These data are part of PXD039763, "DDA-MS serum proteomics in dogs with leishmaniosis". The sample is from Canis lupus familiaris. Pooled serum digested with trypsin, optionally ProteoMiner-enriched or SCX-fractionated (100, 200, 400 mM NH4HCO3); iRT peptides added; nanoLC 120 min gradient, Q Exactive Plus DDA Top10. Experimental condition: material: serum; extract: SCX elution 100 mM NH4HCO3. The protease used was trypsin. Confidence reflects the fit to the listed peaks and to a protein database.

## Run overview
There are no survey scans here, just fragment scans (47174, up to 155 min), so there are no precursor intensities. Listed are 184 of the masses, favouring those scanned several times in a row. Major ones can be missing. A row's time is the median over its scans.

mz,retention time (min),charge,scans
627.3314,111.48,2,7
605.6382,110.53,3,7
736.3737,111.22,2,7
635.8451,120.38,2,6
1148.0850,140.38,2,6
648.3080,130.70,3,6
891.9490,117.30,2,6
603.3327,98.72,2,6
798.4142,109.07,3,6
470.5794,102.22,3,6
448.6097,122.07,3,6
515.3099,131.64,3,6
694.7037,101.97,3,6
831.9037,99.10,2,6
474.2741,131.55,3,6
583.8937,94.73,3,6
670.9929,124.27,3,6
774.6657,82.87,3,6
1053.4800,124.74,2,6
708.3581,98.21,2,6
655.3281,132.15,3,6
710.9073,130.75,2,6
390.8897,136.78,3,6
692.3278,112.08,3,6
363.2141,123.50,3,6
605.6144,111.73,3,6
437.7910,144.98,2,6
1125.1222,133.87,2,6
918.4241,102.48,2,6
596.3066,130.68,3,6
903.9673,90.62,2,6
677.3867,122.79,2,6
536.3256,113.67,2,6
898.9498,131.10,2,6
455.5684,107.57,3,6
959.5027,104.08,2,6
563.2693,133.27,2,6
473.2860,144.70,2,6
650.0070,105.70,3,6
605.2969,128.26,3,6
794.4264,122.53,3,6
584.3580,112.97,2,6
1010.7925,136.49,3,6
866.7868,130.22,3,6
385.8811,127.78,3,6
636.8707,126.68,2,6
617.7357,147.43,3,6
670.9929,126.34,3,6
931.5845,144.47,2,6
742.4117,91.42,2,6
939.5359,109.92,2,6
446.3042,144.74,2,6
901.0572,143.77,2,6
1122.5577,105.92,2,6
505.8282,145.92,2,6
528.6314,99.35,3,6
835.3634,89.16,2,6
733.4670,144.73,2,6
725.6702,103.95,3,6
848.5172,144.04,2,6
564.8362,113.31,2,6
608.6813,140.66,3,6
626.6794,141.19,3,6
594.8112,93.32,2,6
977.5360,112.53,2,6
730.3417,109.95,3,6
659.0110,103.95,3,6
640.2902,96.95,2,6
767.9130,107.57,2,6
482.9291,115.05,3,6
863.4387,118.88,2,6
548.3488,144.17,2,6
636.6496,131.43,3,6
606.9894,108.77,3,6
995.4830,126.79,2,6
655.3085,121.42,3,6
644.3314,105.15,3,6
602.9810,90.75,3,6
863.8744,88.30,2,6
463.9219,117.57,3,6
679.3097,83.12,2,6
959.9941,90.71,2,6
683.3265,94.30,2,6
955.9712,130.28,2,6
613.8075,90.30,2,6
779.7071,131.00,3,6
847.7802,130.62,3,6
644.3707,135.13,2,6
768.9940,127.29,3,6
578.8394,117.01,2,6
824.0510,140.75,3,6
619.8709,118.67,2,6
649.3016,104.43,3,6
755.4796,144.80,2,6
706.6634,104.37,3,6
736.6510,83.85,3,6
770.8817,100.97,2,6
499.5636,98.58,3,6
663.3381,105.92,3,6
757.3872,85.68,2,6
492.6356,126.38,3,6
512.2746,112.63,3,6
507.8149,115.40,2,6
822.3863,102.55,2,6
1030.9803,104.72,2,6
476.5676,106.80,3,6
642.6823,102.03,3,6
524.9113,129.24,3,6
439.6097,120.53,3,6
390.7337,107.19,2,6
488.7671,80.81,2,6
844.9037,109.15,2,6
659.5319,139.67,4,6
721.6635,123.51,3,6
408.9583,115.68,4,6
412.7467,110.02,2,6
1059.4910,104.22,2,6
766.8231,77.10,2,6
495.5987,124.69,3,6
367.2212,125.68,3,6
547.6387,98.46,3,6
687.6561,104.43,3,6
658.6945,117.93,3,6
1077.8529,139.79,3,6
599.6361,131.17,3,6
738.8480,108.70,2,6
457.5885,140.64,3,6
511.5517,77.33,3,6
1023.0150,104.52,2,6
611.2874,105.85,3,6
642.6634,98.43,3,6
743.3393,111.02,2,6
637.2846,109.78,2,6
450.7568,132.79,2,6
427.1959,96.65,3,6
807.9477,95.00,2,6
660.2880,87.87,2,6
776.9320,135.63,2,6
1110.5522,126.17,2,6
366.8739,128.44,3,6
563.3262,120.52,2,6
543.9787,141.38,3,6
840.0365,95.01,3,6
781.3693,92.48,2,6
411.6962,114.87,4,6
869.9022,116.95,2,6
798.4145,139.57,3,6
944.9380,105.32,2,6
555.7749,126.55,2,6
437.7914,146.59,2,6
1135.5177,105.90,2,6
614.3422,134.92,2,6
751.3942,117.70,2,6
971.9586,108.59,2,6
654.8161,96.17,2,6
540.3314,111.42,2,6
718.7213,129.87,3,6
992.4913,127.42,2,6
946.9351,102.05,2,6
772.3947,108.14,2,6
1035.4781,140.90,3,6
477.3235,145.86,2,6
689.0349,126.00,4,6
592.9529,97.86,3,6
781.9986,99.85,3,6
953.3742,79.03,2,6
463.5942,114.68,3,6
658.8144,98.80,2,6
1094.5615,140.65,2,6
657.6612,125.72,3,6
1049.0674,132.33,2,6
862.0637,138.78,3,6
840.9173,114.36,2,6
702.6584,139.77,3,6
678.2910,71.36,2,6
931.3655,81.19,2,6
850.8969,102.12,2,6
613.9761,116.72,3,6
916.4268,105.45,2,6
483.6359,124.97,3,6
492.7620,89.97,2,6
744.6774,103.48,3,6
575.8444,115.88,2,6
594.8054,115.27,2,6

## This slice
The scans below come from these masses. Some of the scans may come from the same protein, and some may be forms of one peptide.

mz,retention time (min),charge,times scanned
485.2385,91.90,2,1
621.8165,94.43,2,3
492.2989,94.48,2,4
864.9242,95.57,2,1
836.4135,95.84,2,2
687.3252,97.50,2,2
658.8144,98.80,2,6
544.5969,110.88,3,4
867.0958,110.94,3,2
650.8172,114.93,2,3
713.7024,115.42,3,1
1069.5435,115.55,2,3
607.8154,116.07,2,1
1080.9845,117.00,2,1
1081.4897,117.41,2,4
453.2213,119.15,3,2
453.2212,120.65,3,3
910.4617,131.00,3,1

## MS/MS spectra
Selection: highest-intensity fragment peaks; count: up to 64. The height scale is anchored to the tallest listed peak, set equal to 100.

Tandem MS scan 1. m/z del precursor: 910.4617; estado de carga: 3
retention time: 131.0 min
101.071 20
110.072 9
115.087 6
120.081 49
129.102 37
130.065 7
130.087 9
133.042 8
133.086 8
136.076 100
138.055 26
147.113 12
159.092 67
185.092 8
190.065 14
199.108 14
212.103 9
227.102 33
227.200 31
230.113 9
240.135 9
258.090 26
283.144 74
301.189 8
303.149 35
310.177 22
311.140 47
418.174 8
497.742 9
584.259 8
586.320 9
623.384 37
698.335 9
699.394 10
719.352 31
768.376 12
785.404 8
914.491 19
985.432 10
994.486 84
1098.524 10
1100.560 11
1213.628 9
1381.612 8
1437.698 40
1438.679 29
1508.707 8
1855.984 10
Marked peaks: y1+ at 147.11, y2+ at 310.18, y7+ at 768.38, y9+ at 994.49, y9++ at 497.74, b5+ at 586.32, b6+ at 699.39, b9+ at 914.49, b10+ at 1100.56, y1-H2O+ at 129.10, y1-NH3+ at 130.09, b2-H2O+ at 240.14, Q immonium at 101.07, Y immonium at 136.08, W immonium at 159.09
Putative peptide: KETQVLSGAWLQQTYPEGTQATYK isolated at M+2 (prob. 90%)
From: Complement factor H (CFH, A0A8C0S2A6)

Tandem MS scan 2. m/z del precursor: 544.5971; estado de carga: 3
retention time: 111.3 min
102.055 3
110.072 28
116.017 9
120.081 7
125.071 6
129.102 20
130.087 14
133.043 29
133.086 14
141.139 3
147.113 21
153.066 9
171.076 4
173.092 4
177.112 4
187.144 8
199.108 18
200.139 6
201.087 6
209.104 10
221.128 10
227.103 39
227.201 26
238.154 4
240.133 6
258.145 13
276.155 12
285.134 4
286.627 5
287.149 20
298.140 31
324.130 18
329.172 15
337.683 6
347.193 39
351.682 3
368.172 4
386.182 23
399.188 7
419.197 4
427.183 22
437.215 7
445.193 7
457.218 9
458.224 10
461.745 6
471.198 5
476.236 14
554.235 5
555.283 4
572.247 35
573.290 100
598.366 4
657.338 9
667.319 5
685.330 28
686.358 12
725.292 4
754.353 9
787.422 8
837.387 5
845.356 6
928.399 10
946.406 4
Marked peaks: y1+ at 147.11, y2+ at 276.16, y3+ at 347.19, y4+ at 476.24, y5+ at 573.29, y5++ at 287.15, y7+ at 787.42, b3+ at 386.18, b4+ at 457.22, b5+ at 572.25, b5++ at 286.63, b6+ at 685.33, b7+ at 845.36, b8+ at 946.41, y1-H2O+ at 129.10, y1-NH3+ at 130.09, y2-H2O+ at 258.15, y4-H2O+ at 458.22, b3-H2O+ at 368.17, b5-H2O+ at 554.24, b6-H2O+ at 667.32, b8-H2O+ at 928.40, a2+ at 221.13, a6+ at 657.34, EA-CO internal at 173.09, PE-CO internal at 199.11, EA internal at 201.09, HA internal at 209.10, PE internal at 227.10, FH internal at 285.13, PEA internal at 298.14, HAD internal at 324.13, PEAE internal at 427.18, HADL internal at 437.22, FHAD internal at 471.20, E immonium at 102.06, H immonium at 110.07, F immonium at 120.08, C(cam) immonium at 133.04
Putative peptide: TFHADLC[+57.0215]TLPEAEK (prob. 99%)
From: Albumin (ALB, P49822)

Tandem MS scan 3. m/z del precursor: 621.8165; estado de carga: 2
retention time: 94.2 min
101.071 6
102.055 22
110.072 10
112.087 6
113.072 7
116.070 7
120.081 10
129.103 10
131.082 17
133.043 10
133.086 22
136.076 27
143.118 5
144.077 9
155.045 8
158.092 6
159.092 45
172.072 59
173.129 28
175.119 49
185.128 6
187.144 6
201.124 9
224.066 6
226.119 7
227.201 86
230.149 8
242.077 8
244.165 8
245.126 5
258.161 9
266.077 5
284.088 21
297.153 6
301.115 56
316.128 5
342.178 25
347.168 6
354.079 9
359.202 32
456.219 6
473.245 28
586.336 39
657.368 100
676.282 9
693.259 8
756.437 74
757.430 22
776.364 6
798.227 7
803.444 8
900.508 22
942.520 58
Marked peaks: y1+ at 175.12, y3+ at 359.20, y4+ at 473.25, y5+ at 586.34, y6+ at 657.37, y7+ at 756.44, y8+ at 942.52, b2+ at 172.07, b3+ at 301.12, y1-NH3+ at 158.09, y2-NH3+ at 245.13, y3-NH3+ at 342.18, y4-NH3+ at 456.22, b2-NH3+ at 155.05, b3-NH3+ at 284.09, a2+ at 144.08, AL internal at 185.13, EW internal at 316.13, E immonium at 102.06, R-NH3 immonium at 112.09, W immonium at 159.09
Putative peptide: NGEWVALNPSR (prob. 99%)
From: Complement factor H (CFH, A0A8C0S2A6)

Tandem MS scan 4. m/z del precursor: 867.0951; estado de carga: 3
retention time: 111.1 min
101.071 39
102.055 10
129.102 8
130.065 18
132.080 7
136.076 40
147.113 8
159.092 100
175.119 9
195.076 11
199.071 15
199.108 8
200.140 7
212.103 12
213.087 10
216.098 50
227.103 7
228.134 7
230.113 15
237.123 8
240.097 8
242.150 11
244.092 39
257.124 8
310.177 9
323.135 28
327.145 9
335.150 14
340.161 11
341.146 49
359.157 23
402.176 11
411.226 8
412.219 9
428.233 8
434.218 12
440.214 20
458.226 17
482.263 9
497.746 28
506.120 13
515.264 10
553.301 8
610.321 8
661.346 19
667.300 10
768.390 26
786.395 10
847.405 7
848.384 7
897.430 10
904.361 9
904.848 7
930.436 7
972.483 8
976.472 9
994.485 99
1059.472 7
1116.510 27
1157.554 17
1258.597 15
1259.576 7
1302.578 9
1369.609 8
Marked peaks: y1+ at 147.11, y2+ at 310.18, y3+ at 411.23, y4+ at 482.26, y5+ at 610.32, y7+ at 768.39, y8+ at 897.43, y9+ at 994.49, y9++ at 497.75, y10+ at 1157.55, y11+ at 1258.60, b3+ at 359.16, b4+ at 458.23, b8+ at 786.40, b9+ at 972.48, y1-H2O+ at 129.10, y9-H2O+ at 976.47, b2-H2O+ at 213.09, b3-H2O+ at 341.15, b4-H2O+ at 440.21, b5-H2O+ at 553.30, a1+ at 102.06, PE-CO internal at 199.11, QV-CO internal at 200.14, TQ-H2O internal at 212.10, SGA internal at 216.10, PE internal at 227.10, QV internal at 228.13, TQ internal at 230.11, LQ internal at 242.15, QQ internal at 257.12, SGAW internal at 402.18, WLQ internal at 428.23, Q immonium at 101.07, Y immonium at 136.08, W immonium at 159.09
Putative peptide: ETQVLSGAWLQQTYPEGTQATYK (prob. 99%)
From: Complement factor H (CFH, A0A8C0S2A6)

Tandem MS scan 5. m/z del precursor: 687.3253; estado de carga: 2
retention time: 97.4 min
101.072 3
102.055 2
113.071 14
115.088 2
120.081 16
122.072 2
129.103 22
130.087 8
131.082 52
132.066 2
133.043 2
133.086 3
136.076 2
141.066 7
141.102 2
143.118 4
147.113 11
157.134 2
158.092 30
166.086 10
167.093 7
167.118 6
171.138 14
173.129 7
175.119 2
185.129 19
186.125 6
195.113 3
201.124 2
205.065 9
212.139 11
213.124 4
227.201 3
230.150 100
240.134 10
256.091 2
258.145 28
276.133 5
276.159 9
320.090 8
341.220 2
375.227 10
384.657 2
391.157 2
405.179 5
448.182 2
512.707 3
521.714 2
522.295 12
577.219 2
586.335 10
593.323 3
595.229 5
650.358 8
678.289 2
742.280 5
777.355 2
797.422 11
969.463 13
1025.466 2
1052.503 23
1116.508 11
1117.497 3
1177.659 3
Marked peaks: y1+ at 147.11, y2+ at 276.16, y3+ at 375.23, y4+ at 522.30, y5+ at 593.32, y6+ at 650.36, y7+ at 797.42, y9+ at 969.46, y10+ at 1116.51, b2+ at 258.15, b3+ at 405.18, b5+ at 577.22, y1-H2O+ at 129.10, y1-NH3+ at 130.09, y10-CH4SO+ at 1052.50, b2-H2O+ at 240.13, a1+ at 131.08, a2+ at 230.15, M[+15.9949]G internal at 205.07, FGA internal at 276.13, M[+15.9949]GD internal at 320.09, E immonium at 102.06, F immonium at 120.08
Putative peptide: [+57.0215]-TVM[+15.9949]GDFGAFVEK (prob. 70%)
From: Albumin (ALB, P49822), if the peptide is right

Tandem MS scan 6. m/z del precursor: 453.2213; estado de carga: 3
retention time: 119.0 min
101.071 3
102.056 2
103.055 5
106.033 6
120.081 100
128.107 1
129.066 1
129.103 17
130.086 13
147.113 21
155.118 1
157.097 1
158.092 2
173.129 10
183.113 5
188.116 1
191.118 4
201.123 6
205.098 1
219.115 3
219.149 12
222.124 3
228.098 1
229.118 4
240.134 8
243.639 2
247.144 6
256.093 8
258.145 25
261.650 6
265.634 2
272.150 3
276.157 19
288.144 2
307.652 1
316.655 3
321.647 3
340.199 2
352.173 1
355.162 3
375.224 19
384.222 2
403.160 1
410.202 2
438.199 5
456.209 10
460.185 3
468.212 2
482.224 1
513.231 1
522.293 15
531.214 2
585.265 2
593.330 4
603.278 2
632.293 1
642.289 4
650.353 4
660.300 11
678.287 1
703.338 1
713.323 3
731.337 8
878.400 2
Marked peaks: y1+ at 147.11, y2+ at 276.16, y3+ at 375.22, y3++ at 188.12, y4+ at 522.29, y4++ at 261.65, y5+ at 593.33, y6+ at 650.35, b2+ at 201.12, y1-H2O+ at 129.10, y1-NH3+ at 130.09, y2-H2O+ at 258.15, b2-H2O+ at 183.11, a2+ at 173.13, GA-CO internal at 101.07, GA internal at 129.07, AF-CO internal at 191.12, FG internal at 205.10, AF internal at 219.12, FV-CO internal at 219.15, VE internal at 229.12, FV internal at 247.14, VMGD[+57.0215] internal at 460.19, E immonium at 102.06, F immonium at 120.08
Putative peptide: TVMGD[+57.0215]FGAFVEK (prob. 45%); or TVM[+57.0215]GDFGAFVEK (prob. 10%); or [+57.0215]-TVMGDFGAFVEK (prob. 10%)
From: Albumin (ALB, P49822), if the peptide is right

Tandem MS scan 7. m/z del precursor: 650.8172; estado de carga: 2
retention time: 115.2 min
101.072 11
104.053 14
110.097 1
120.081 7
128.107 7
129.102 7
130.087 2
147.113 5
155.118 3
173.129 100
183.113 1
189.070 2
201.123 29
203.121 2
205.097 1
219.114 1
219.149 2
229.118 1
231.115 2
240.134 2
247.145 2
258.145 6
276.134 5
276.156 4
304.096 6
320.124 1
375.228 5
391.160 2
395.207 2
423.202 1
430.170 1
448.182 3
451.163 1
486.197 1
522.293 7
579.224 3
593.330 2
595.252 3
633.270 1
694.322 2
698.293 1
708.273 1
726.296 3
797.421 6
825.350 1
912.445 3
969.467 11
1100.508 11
Marked peaks: y1+ at 147.11, y2+ at 276.16, y3+ at 375.23, y4+ at 522.29, y5+ at 593.33, y7+ at 797.42, y8+ at 912.45, y9+ at 969.47, y10+ at 1100.51, b2+ at 201.12, y1-H2O+ at 129.10, y1-NH3+ at 130.09, y2-H2O+ at 258.15, b2-H2O+ at 183.11, b5-H2O+ at 486.20, b6-H2O+ at 633.27, a2+ at 173.13, MG internal at 189.07, VM-CO internal at 203.12, FG internal at 205.10, AF internal at 219.11, FV-CO internal at 219.15, VE internal at 229.12, VM internal at 231.12, FV internal at 247.15, FGA internal at 276.13, MGD internal at 304.10, GDF internal at 320.12, DFGA internal at 391.16, FGAF internal at 423.20, MGDF internal at 451.16, M immonium at 104.05, F immonium at 120.08
Putative peptide: TVMGDFGAFVEK (prob. 99%)
From: Albumin (ALB, P49822)

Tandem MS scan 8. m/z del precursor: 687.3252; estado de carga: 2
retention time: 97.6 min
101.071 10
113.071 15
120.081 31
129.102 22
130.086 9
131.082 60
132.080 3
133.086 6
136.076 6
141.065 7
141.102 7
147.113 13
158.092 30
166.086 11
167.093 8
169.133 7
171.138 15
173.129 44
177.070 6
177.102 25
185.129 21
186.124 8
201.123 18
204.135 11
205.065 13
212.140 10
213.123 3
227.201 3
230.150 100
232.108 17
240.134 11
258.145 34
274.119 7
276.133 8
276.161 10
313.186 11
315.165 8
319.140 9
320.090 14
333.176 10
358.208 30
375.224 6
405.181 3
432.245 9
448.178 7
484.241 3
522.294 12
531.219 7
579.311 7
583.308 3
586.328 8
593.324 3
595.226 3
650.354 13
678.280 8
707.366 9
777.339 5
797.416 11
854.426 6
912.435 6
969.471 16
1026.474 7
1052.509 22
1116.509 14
Against scan 7, this peptide measures about 73.02 Da heavier. Shared peaks include scan 7's y1+, y2+, y3+, y4+, y5+, y7+ and y9+.
Marked peaks: y1+ at 147.11, y2+ at 276.16, y3+ at 375.22, y4+ at 522.29, y5+ at 593.32, y6+ at 650.35, y7+ at 797.42, y9+ at 969.47, y10+ at 1116.51, b2+ at 258.15, b3+ at 405.18, y1-H2O+ at 129.10, y1-NH3+ at 130.09, y10-CH4SO+ at 1052.51, b2-H2O+ at 240.13, a1+ at 131.08, a2+ at 230.15, FGA internal at 276.13, M[+15.9949]GD internal at 320.09, F immonium at 120.08
Putative peptide: [+57.0215]-TVM[+15.9949]GDFGAFVEK (prob. 65%)
From: Albumin (ALB, P49822), if the peptide is right

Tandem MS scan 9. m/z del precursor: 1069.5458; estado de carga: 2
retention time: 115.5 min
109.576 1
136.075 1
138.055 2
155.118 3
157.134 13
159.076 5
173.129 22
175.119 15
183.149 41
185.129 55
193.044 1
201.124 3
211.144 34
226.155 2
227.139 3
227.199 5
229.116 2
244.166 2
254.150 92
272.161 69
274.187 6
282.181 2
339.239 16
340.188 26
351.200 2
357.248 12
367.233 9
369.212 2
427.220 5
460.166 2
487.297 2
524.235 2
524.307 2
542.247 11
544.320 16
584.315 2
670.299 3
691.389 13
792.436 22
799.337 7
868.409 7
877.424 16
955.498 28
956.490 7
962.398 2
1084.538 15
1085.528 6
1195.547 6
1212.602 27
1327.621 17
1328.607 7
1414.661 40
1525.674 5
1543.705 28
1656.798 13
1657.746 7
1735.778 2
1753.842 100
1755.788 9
Marked peaks: y1+ at 175.12, y2+ at 274.19, y4+ at 487.30, y5+ at 544.32, y6+ at 691.39, y7+ at 792.44, y8+ at 955.50, y9+ at 1084.54, y10+ at 1212.60, y11+ at 1327.62, y12+ at 1414.66, y13+ at 1543.71, y14+ at 1656.80, y15+ at 1753.84, y15++ at 877.42, b2+ at 185.13, b3+ at 272.16, b3-H2O+ at 254.15, b4-H2O+ at 367.23, a2+ at 157.13, a3+ at 244.17, AS internal at 159.08, SI-CO internal at 173.13, IP-CO internal at 183.15, SI internal at 201.12, IP internal at 211.14, PLE internal at 340.19, ASIP internal at 369.21, PLES internal at 427.22, ESDQ internal at 460.17, PLESD internal at 542.25, Y immonium at 136.08
Putative peptide: LASIPLESDQEYTFGNVVR (prob. 99%)
From: Complement factor H (CFH, A0A8C0S2A6)

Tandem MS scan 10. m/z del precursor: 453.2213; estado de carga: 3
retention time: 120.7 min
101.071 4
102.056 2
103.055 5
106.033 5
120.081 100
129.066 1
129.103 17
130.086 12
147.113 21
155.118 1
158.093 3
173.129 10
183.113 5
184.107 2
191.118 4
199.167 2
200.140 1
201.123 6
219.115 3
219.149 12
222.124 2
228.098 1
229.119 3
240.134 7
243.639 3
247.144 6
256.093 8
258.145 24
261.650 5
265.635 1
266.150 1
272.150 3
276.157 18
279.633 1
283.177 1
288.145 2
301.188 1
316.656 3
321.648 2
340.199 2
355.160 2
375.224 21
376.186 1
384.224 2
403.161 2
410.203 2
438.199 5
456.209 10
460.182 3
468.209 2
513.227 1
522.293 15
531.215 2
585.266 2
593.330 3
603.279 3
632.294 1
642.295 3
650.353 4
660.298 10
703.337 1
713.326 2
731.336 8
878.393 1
Marked peaks: y1+ at 147.11, y2+ at 276.16, y3+ at 375.22, y4+ at 522.29, y4++ at 261.65, y5+ at 593.33, y6+ at 650.35, b2+ at 201.12, y1-H2O+ at 129.10, y1-NH3+ at 130.09, y2-H2O+ at 258.15, b2-H2O+ at 183.11, a2+ at 173.13, GA-CO internal at 101.07, GA internal at 129.07, AF-CO internal at 191.12, AF internal at 219.12, FV-CO internal at 219.15, VE internal at 229.12, FV internal at 247.14, FVE internal at 376.19, E immonium at 102.06, F immonium at 120.08
Putative peptide: TVMGD[+57.0215]FGAFVEK (prob. 45%); or TVM[+57.0215]GDFGAFVEK (prob. 10%); or [+57.0215]-TVMGDFGAFVEK (prob. 10%)
From: Albumin (ALB, P49822), if the peptide is right

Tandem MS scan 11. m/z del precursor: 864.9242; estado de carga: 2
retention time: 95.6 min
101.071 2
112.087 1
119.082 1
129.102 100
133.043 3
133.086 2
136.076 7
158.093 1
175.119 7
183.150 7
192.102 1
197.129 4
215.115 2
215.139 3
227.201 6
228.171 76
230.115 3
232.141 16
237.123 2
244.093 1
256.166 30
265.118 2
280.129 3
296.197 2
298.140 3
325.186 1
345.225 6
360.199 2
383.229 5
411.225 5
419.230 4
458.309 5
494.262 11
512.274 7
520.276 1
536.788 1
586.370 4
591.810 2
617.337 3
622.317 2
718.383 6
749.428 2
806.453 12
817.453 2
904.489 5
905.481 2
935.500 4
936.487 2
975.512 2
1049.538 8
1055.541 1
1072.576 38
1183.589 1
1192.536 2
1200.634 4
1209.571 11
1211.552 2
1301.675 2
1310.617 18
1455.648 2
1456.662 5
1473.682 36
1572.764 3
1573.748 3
Marked peaks: y1+ at 175.12, y2+ at 232.14, y3+ at 345.23, y4+ at 458.31, y5+ at 586.37, y6+ at 749.43, y7+ at 806.45, y8+ at 935.50, y9+ at 1049.54, y10+ at 1209.57, y11+ at 1310.62, y12+ at 1473.68, b2+ at 256.17, b3+ at 419.23, b4+ at 520.28, y1-NH3+ at 158.09, y2-NH3+ at 215.12, y10-NH3+ at 1192.54, y12-NH3+ at 1456.66, a1+ at 129.10, a2+ at 228.17, YT-CO internal at 237.12, NE internal at 244.09, YT internal at 265.12, Q immonium at 101.07, R-NH3 immonium at 112.09, C(cam) immonium at 133.04, Y immonium at 136.08
Putative peptide: [+57.0215]-VVYTC[+57.0215]NEGYQLIGR (prob. 65%)
From: Complement factor H (CFH, A0A8C0S2A6), if the peptide is right

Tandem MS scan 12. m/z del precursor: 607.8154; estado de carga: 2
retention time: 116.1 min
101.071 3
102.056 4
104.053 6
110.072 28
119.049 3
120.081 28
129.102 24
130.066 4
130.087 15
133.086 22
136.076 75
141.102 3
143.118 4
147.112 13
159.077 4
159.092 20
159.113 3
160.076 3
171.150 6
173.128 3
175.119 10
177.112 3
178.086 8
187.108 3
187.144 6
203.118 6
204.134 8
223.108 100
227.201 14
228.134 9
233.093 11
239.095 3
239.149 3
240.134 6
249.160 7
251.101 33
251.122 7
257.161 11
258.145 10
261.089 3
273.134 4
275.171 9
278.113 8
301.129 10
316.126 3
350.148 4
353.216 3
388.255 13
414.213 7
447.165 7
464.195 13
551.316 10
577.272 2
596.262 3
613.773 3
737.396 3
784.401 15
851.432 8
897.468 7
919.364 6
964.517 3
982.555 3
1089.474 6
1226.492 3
Marked peaks: y1+ at 147.11, y2+ at 275.17, y3+ at 388.26, y4+ at 551.32, y5+ at 737.40, y6+ at 851.43, y7+ at 964.52, b2+ at 251.10, y1-H2O+ at 129.10, y1-NH3+ at 130.09, y2-H2O+ at 257.16, y2-NH3+ at 258.15, b2-H2O+ at 233.09, a2+ at 223.11, LN internal at 228.13, NW-CO internal at 273.13, NW internal at 301.13, WY internal at 350.15, LNW internal at 414.21, YLNW internal at 577.27, Q immonium at 101.07, Y immonium at 136.08, W immonium at 159.09
Putative peptide: SYLNWYLQK (prob. 99%)
From: Ig-like domain-containing protein (A0A8C0SLK7)

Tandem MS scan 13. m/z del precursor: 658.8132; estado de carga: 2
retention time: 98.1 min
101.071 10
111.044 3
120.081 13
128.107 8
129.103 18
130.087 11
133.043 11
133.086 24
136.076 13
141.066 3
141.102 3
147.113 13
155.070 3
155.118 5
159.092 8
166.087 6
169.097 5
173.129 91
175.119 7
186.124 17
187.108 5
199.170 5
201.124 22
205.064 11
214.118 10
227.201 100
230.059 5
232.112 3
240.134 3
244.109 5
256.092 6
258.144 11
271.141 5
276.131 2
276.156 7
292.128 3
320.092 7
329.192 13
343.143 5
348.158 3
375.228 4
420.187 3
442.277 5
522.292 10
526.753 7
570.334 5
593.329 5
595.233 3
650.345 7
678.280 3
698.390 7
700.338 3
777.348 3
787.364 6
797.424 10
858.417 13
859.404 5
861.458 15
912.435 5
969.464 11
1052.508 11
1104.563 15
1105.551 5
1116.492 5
Against scan 7, the neutral mass is about 15.99 Da heavier. Recurring here: that scan's y1+, y2+, y3+, y4+, y5+, y7+, y8+ and y9+. Shifted by that mass: scan 7's y10+ to 1116.49.
Marked peaks: y1+ at 147.11, y2+ at 276.16, y3+ at 375.23, y4+ at 522.29, y5+ at 593.33, y6+ at 650.35, y7+ at 797.42, y8+ at 912.44, y9+ at 969.46, y10+ at 1116.49, b2+ at 201.12, b3+ at 348.16, y1-H2O+ at 129.10, y1-NH3+ at 130.09, y2-H2O+ at 258.14, y10-CH4SO+ at 1052.51, a2+ at 173.13, FGA internal at 276.13, M[+15.9949]GD internal at 320.09, F immonium at 120.08
Putative peptide: TVM[+15.9949]GDFGAFVEK (prob. 99%)
From: Albumin (ALB, P49822)

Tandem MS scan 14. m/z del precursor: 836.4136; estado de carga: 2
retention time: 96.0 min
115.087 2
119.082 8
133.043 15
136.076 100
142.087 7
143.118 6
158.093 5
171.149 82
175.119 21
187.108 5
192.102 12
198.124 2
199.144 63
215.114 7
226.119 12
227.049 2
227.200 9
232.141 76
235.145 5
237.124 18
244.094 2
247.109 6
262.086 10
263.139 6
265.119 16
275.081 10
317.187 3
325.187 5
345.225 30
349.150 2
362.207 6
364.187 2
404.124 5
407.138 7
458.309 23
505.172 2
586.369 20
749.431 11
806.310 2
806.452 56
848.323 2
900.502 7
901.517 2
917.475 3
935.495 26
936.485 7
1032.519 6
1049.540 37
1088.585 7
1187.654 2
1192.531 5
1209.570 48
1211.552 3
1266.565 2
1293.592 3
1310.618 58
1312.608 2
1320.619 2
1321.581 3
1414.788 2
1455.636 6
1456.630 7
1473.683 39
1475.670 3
Marked peaks: y1+ at 175.12, y2+ at 232.14, y3+ at 345.23, y4+ at 458.31, y5+ at 586.37, y6+ at 749.43, y7+ at 806.45, y8+ at 935.50, y9+ at 1049.54, y10+ at 1209.57, y11+ at 1310.62, y12+ at 1473.68, b2+ at 199.14, b3+ at 362.21, y1-NH3+ at 158.09, y2-NH3+ at 215.11, y9-NH3+ at 1032.52, y11-NH3+ at 1293.59, a2+ at 171.15, VY-CO internal at 235.15, YT-CO internal at 237.12, NE internal at 244.09, YT-H2O internal at 247.11, TC[+57.0215] internal at 262.09, VY internal at 263.14, YT internal at 265.12, C[+57.0215]N internal at 275.08, GYQ internal at 349.15, VYT internal at 364.19, C[+57.0215]NE internal at 404.12, TC[+57.0215]NE internal at 505.17, C(cam) immonium at 133.04, Y immonium at 136.08
Putative peptide: VVYTC[+57.0215]NEGYQLIGR (prob. 99%)
From: Complement factor H (CFH, A0A8C0S2A6)

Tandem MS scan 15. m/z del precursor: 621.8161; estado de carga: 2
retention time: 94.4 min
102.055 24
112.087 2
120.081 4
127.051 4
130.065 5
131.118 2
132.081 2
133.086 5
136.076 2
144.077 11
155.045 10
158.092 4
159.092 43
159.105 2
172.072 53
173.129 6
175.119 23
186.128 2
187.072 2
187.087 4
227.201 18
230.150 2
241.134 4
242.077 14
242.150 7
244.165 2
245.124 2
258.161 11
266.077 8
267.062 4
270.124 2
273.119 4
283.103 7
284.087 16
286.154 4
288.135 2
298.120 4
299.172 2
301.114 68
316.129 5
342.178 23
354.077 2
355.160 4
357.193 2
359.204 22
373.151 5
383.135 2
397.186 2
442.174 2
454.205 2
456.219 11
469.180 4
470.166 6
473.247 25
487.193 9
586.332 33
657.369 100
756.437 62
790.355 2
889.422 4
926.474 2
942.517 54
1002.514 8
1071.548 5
Same precursor as scan 3 and at about the same time. Shared peaks include that scan's b3+, y1+, y3+, y4+, y5+, y6+, y7+ and y8+.
Marked peaks: y1+ at 175.12, y3+ at 359.20, y4+ at 473.25, y5+ at 586.33, y6+ at 657.37, y7+ at 756.44, y8+ at 942.52, b2+ at 172.07, b3+ at 301.11, b4+ at 487.19, y1-NH3+ at 158.09, y2-NH3+ at 245.12, y3-NH3+ at 342.18, y4-NH3+ at 456.22, b2-NH3+ at 155.05, b3-H2O+ at 283.10, b3-NH3+ at 284.09, b4-H2O+ at 469.18, b4-NH3+ at 470.17, a2+ at 144.08, a3+ at 273.12, GE internal at 187.07, WV-CO internal at 258.16, WV internal at 286.15, EW-CO internal at 288.14, EW-H2O internal at 298.12, ALN internal at 299.17, EW internal at 316.13, WVA internal at 357.19, GEW internal at 373.15, E immonium at 102.06, R-NH3 immonium at 112.09, W immonium at 159.09
Putative peptide: NGEWVALNPSR (prob. 99%)
From: Complement factor H (CFH, A0A8C0S2A6)

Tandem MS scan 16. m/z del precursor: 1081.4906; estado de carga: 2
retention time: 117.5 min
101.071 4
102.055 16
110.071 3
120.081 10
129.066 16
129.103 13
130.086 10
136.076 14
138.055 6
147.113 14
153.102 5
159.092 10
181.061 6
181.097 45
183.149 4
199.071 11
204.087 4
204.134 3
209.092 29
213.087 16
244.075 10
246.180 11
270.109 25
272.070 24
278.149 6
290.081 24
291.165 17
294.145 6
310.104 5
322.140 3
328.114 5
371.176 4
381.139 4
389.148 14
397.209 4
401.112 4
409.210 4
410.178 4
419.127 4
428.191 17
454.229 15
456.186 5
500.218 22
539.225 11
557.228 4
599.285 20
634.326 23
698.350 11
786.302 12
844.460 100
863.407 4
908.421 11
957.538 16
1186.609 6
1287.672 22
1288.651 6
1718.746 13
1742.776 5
Marked peaks: y1+ at 147.11, y2+ at 246.18, y5+ at 634.33, y7+ at 844.46, y8+ at 957.54, y10+ at 1186.61, y11+ at 1287.67, b2+ at 290.08, b3+ at 419.13, y1-H2O+ at 129.10, y1-NH3+ at 130.09, y15-NH3++ at 863.41, b2-H2O+ at 272.07, b3-H2O+ at 401.11, a1+ at 102.06, PDG internal at 270.11, PIC[+57.0215] internal at 371.18, C[+57.0215]EV internal at 389.15, PDGW internal at 456.19, PIC[+57.0215]E internal at 500.22, PIC[+57.0215]EV internal at 599.29, PIC[+57.0215]EVV internal at 698.35, W immonium at 159.09
Putative peptide: EC[+57.0215]EPDGWTNDIPIC[+57.0215]EVVK isolated at M+1 (prob. 99%)
From: Complement factor H (CFH, A0A8C0S2A6)

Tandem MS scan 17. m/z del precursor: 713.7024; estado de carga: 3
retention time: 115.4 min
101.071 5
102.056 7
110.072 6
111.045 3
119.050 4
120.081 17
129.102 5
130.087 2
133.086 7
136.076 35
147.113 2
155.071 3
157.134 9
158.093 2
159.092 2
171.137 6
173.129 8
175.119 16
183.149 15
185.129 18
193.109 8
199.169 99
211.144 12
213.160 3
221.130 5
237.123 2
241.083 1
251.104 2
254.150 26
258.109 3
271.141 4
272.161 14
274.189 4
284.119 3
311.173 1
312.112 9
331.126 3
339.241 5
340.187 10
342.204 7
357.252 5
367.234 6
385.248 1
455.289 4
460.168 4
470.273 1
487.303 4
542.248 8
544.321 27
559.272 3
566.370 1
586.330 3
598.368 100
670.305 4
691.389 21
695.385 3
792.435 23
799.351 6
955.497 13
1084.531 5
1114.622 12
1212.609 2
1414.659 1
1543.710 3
Marked peaks: y1+ at 175.12, y2+ at 274.19, y4+ at 487.30, y5+ at 544.32, y6+ at 691.39, y7+ at 792.44, y8+ at 955.50, y9+ at 1084.53, y10+ at 1212.61, y12+ at 1414.66, y13+ at 1543.71, b2+ at 185.13, b3+ at 272.16, b4+ at 385.25, y1-NH3+ at 158.09, y4-NH3+ at 470.27, b3-H2O+ at 254.15, b4-H2O+ at 367.23, a2+ at 157.13, a4+ at 357.25, GNV internal at 271.14, SDQ internal at 331.13, PLE internal at 340.19, ESDQ internal at 460.17, PLESD internal at 542.25, PLESDQ internal at 670.31, Q immonium at 101.07, E immonium at 102.06, F immonium at 120.08, Y immonium at 136.08
Putative peptide: LASIPLESDQEYTFGNVVR isolated at M+1 (prob. 99%)
From: Complement factor H (CFH, A0A8C0S2A6)

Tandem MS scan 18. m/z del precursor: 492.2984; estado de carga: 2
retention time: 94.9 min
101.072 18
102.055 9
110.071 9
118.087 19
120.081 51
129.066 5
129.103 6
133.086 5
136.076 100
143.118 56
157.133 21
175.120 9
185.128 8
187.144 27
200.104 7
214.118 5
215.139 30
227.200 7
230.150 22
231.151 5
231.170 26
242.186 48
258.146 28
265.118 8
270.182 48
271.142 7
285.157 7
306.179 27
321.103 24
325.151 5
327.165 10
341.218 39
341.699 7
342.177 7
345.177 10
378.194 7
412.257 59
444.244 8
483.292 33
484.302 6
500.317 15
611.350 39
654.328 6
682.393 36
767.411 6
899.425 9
Marked peaks: y1+ at 118.09, y2+ at 231.17, b2+ at 270.18, b3+ at 341.22, b4+ at 412.26, b5+ at 483.29, b6+ at 611.35, b7+ at 682.39, a1+ at 143.12, a2+ at 242.19, AL-CO internal at 157.13, AL internal at 185.13, AQ internal at 200.10, AAA internal at 214.12, AAQ internal at 271.14, AAAQ internal at 342.18, Q immonium at 101.07
Putative peptide: [+57.0215]-LVAAAQAALV (prob. 75%)
From: Albumin (ALB, P49822), if the peptide is right

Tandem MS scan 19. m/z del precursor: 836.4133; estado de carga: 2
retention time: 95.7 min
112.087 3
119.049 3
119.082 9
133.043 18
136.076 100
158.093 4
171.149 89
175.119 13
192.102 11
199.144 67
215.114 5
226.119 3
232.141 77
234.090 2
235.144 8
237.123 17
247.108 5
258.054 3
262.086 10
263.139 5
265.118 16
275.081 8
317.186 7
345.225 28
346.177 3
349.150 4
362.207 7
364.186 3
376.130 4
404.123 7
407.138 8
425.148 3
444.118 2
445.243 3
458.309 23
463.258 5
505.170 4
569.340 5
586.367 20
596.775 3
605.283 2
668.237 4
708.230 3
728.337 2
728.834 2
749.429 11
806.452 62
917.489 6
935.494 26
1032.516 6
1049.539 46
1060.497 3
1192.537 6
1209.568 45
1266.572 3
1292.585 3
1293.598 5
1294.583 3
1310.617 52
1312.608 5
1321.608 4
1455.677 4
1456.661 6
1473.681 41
The same precursor as scan 14 and at about the same time. The peaks in common include that scan's y5+, y6+, y7+, y8+, y9+, y10+, y11+ and y12+.
Marked peaks: y1+ at 175.12, y2+ at 232.14, y3+ at 345.23, y4+ at 458.31, y5+ at 586.37, y6+ at 749.43, y7+ at 806.45, y8+ at 935.49, y9+ at 1049.54, y10+ at 1209.57, y10++ at 605.28, y11+ at 1310.62, y12+ at 1473.68, b2+ at 199.14, b3+ at 362.21, b4+ at 463.26, y1-NH3+ at 158.09, y2-NH3+ at 215.11, y5-NH3+ at 569.34, y8-H2O+ at 917.49, y9-NH3+ at 1032.52, y10-NH3+ at 1192.54, y10-NH3++ at 596.78, y11-NH3+ at 1293.60, y12-H2O+ at 1455.68, y12-NH3+ at 1456.66, y12-H2O++ at 728.34, y12-NH3++ at 728.83, b4-H2O+ at 445.24, a2+ at 171.15, TC[+57.0215]-CO internal at 234.09, VY-CO internal at 235.14, YT-CO internal at 237.12, YT-H2O internal at 247.11, TC[+57.0215] internal at 262.09, VY internal at 263.14, YT internal at 265.12, C[+57.0215]N internal at 275.08, VYT-H2O internal at 346.18, GYQ internal at 349.15, VYT internal at 364.19, TC[+57.0215]N internal at 376.13, C[+57.0215]NE internal at 404.12, YTC[+57.0215]-H2O internal at 407.14, YTC[+57.0215] internal at 425.15, TC[+57.0215]NE internal at 505.17, R-NH3 immonium at 112.09, C(cam) immonium at 133.04, Y immonium at 136.08
Putative peptide: VVYTC[+57.0215]NEGYQLIGR (prob. 99%)
From: Complement factor H (CFH, A0A8C0S2A6)

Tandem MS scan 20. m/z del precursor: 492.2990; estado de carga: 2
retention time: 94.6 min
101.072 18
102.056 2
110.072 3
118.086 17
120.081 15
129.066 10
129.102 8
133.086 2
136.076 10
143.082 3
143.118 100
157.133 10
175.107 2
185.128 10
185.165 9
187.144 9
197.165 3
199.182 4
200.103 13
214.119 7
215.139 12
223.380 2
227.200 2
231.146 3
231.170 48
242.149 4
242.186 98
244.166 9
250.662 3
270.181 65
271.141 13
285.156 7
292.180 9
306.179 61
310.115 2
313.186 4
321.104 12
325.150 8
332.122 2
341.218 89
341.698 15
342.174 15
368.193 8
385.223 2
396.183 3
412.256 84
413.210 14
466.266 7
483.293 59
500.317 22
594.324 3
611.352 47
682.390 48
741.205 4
Marked peaks: y1+ at 118.09, y2+ at 231.17, b2+ at 270.18, b3+ at 341.22, b4+ at 412.26, b5+ at 483.29, b6+ at 611.35, b7+ at 682.39, b6-NH3+ at 594.32, a1+ at 143.12, a2+ at 242.19, AA internal at 143.08, AL-CO internal at 157.13, AL internal at 185.13, AQ internal at 200.10, AAA internal at 214.12, VAA internal at 242.15, AAQ internal at 271.14, VAAA internal at 313.19, Q immonium at 101.07
Putative peptide: [+57.0215]-LVAAAQAALV (prob. 75%)
From: Albumin (ALB, P49822), if the peptide is right

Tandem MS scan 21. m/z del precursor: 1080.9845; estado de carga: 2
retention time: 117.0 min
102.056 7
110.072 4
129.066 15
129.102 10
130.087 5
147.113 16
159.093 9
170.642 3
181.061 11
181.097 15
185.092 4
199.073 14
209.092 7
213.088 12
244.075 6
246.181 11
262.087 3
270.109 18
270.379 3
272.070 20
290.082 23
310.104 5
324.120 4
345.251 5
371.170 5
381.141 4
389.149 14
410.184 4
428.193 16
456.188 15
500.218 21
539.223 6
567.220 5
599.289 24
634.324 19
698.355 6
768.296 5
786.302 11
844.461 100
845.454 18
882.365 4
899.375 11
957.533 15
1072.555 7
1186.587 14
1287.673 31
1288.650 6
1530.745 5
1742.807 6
Marked peaks: y1+ at 147.11, y2+ at 246.18, y3+ at 345.25, y5+ at 634.32, y7+ at 844.46, y8+ at 957.53, y9+ at 1072.56, y11+ at 1287.67, y13+ at 1530.75, b2+ at 290.08, y1-H2O+ at 129.10, y1-NH3+ at 130.09, b2-H2O+ at 272.07, a1+ at 102.06, a2+ at 262.09, PD-CO internal at 185.09, PD internal at 213.09, PDG internal at 270.11, C[+57.0215]EV internal at 389.15, PDGW internal at 456.19, PIC[+57.0215]E internal at 500.22, PIC[+57.0215]EV internal at 599.29, PIC[+57.0215]EVV internal at 698.36, W immonium at 159.09
Putative peptide: EC[+57.0215]EPDGWTNDIPIC[+57.0215]EVVK (prob. 99%)
From: Complement factor H (CFH, A0A8C0S2A6)

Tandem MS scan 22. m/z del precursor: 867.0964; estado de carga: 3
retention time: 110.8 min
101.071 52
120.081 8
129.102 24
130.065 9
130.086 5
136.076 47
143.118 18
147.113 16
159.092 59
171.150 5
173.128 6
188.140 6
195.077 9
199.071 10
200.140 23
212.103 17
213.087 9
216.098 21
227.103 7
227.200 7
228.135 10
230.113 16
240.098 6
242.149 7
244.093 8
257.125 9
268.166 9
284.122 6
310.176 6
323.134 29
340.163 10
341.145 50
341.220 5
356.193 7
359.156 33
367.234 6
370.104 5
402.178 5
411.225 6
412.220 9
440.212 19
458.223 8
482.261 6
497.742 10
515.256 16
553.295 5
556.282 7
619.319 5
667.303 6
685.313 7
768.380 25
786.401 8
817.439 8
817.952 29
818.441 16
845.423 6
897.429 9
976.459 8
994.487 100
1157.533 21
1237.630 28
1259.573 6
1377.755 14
The same precursor as scan 4 and at about the same time. Shared peaks include that scan's y2+, y3+, y4+, y7+, y8+, y9+, y9++ and y10+.
Marked peaks: y1+ at 147.11, y2+ at 310.18, y3+ at 411.23, y4+ at 482.26, y6++ at 356.19, y7+ at 768.38, y8+ at 897.43, y9+ at 994.49, y9++ at 497.74, y10+ at 1157.53, b3+ at 359.16, b4+ at 458.22, b8+ at 786.40, y1-H2O+ at 129.10, y1-NH3+ at 130.09, y9-H2O+ at 976.46, y12-NH3++ at 685.31, b2-H2O+ at 213.09, b3-H2O+ at 341.15, b4-H2O+ at 440.21, b5-H2O+ at 553.30, QV-CO internal at 200.14, TQ-H2O internal at 212.10, SGA internal at 216.10, PE internal at 227.10, QV internal at 228.14, TQ internal at 230.11, LQ internal at 242.15, QQ internal at 257.13, PEG internal at 284.12, QVL internal at 341.22, SGAW internal at 402.18, Q immonium at 101.07, Y immonium at 136.08, W immonium at 159.09
Putative peptide: ETQVLSGAWLQQTYPEGTQATYK (prob. 99%)
From: Complement factor H (CFH, A0A8C0S2A6)

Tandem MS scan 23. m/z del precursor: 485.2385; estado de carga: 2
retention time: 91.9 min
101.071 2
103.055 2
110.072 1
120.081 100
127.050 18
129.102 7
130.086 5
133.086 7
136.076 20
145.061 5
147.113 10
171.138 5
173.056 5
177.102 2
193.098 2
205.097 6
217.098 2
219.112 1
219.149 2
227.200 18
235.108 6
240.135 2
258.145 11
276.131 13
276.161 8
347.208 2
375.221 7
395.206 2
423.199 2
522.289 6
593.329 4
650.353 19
Relative to scan 7, the neutral mass is about 331.16 Da lighter. The peaks in common include scan 7's y1+, y2+, y3+, y4+ and y5+.
Marked peaks: y1+ at 147.11, y2+ at 276.16, y3+ at 375.22, y4+ at 522.29, y5+ at 593.33, y6+ at 650.35, b2+ at 173.06, y1-H2O+ at 129.10, y1-NH3+ at 130.09, y2-H2O+ at 258.15, a2+ at 145.06, FG-CO internal at 177.10, FG internal at 205.10, AF internal at 219.11, F immonium at 120.08
Putative peptide: GDFGAFVEK (prob. 99%)
From: Albumin (ALB, P49822)

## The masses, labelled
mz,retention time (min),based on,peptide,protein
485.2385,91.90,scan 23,GDFGAFVEK,ALB
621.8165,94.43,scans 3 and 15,NGEWVALNPSR,CFH
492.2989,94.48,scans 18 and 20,[+57.0215]-LVAAAQAALV (uncertain),"ALB, if the peptide is right"
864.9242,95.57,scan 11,[+57.0215]-VVYTC[+57.0215]NEGYQLIGR (uncertain),"CFH, if the peptide is right"
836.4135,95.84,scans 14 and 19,VVYTC[+57.0215]NEGYQLIGR,CFH
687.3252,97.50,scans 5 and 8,[+57.0215]-TVM[+15.9949]GDFGAFVEK (uncertain),"ALB, if the peptide is right"
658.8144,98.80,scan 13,TVM[+15.9949]GDFGAFVEK,ALB
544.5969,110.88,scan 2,TFHADLC[+57.0215]TLPEAEK,ALB
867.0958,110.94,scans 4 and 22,ETQVLSGAWLQQTYPEGTQATYK,CFH
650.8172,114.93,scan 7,TVMGDFGAFVEK,ALB
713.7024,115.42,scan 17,LASIPLESDQEYTFGNVVR isolated at M+1,CFH
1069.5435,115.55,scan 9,LASIPLESDQEYTFGNVVR,CFH
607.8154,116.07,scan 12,SYLNWYLQK,Ig-like domain-containing protein (A0A8C0SLK7)
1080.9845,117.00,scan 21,EC[+57.0215]EPDGWTNDIPIC[+57.0215]EVVK,CFH
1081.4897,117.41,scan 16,EC[+57.0215]EPDGWTNDIPIC[+57.0215]EVVK isolated at M+1,CFH
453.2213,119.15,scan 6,TVMGD[+57.0215]FGAFVEK (only a guess),"ALB, if the peptide is right"
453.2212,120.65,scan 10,TVMGD[+57.0215]FGAFVEK (only a guess),"ALB, if the peptide is right"
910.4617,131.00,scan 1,KETQVLSGAWLQQTYPEGTQATYK isolated at M+2,CFH

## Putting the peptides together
- Scans 1, 3, 4, 9, 14, 15, 16, 17, 19, 21 and 22: 6 peptides of Complement factor H (CFH, A0A8C0S2A6). These scans cover residues 28-51, 68-78, 110-123, 128-145 and 157-175 of its 1233 residues. Scan 11 may belong here too.
- Scans 2, 7, 13 and 23: 3 peptides of Albumin (ALB, P49822). These scans cover residues 532-545 and 570-581 of its 608 residues. Scans 5, 6, 8, 10, 18 and 20 may belong here too.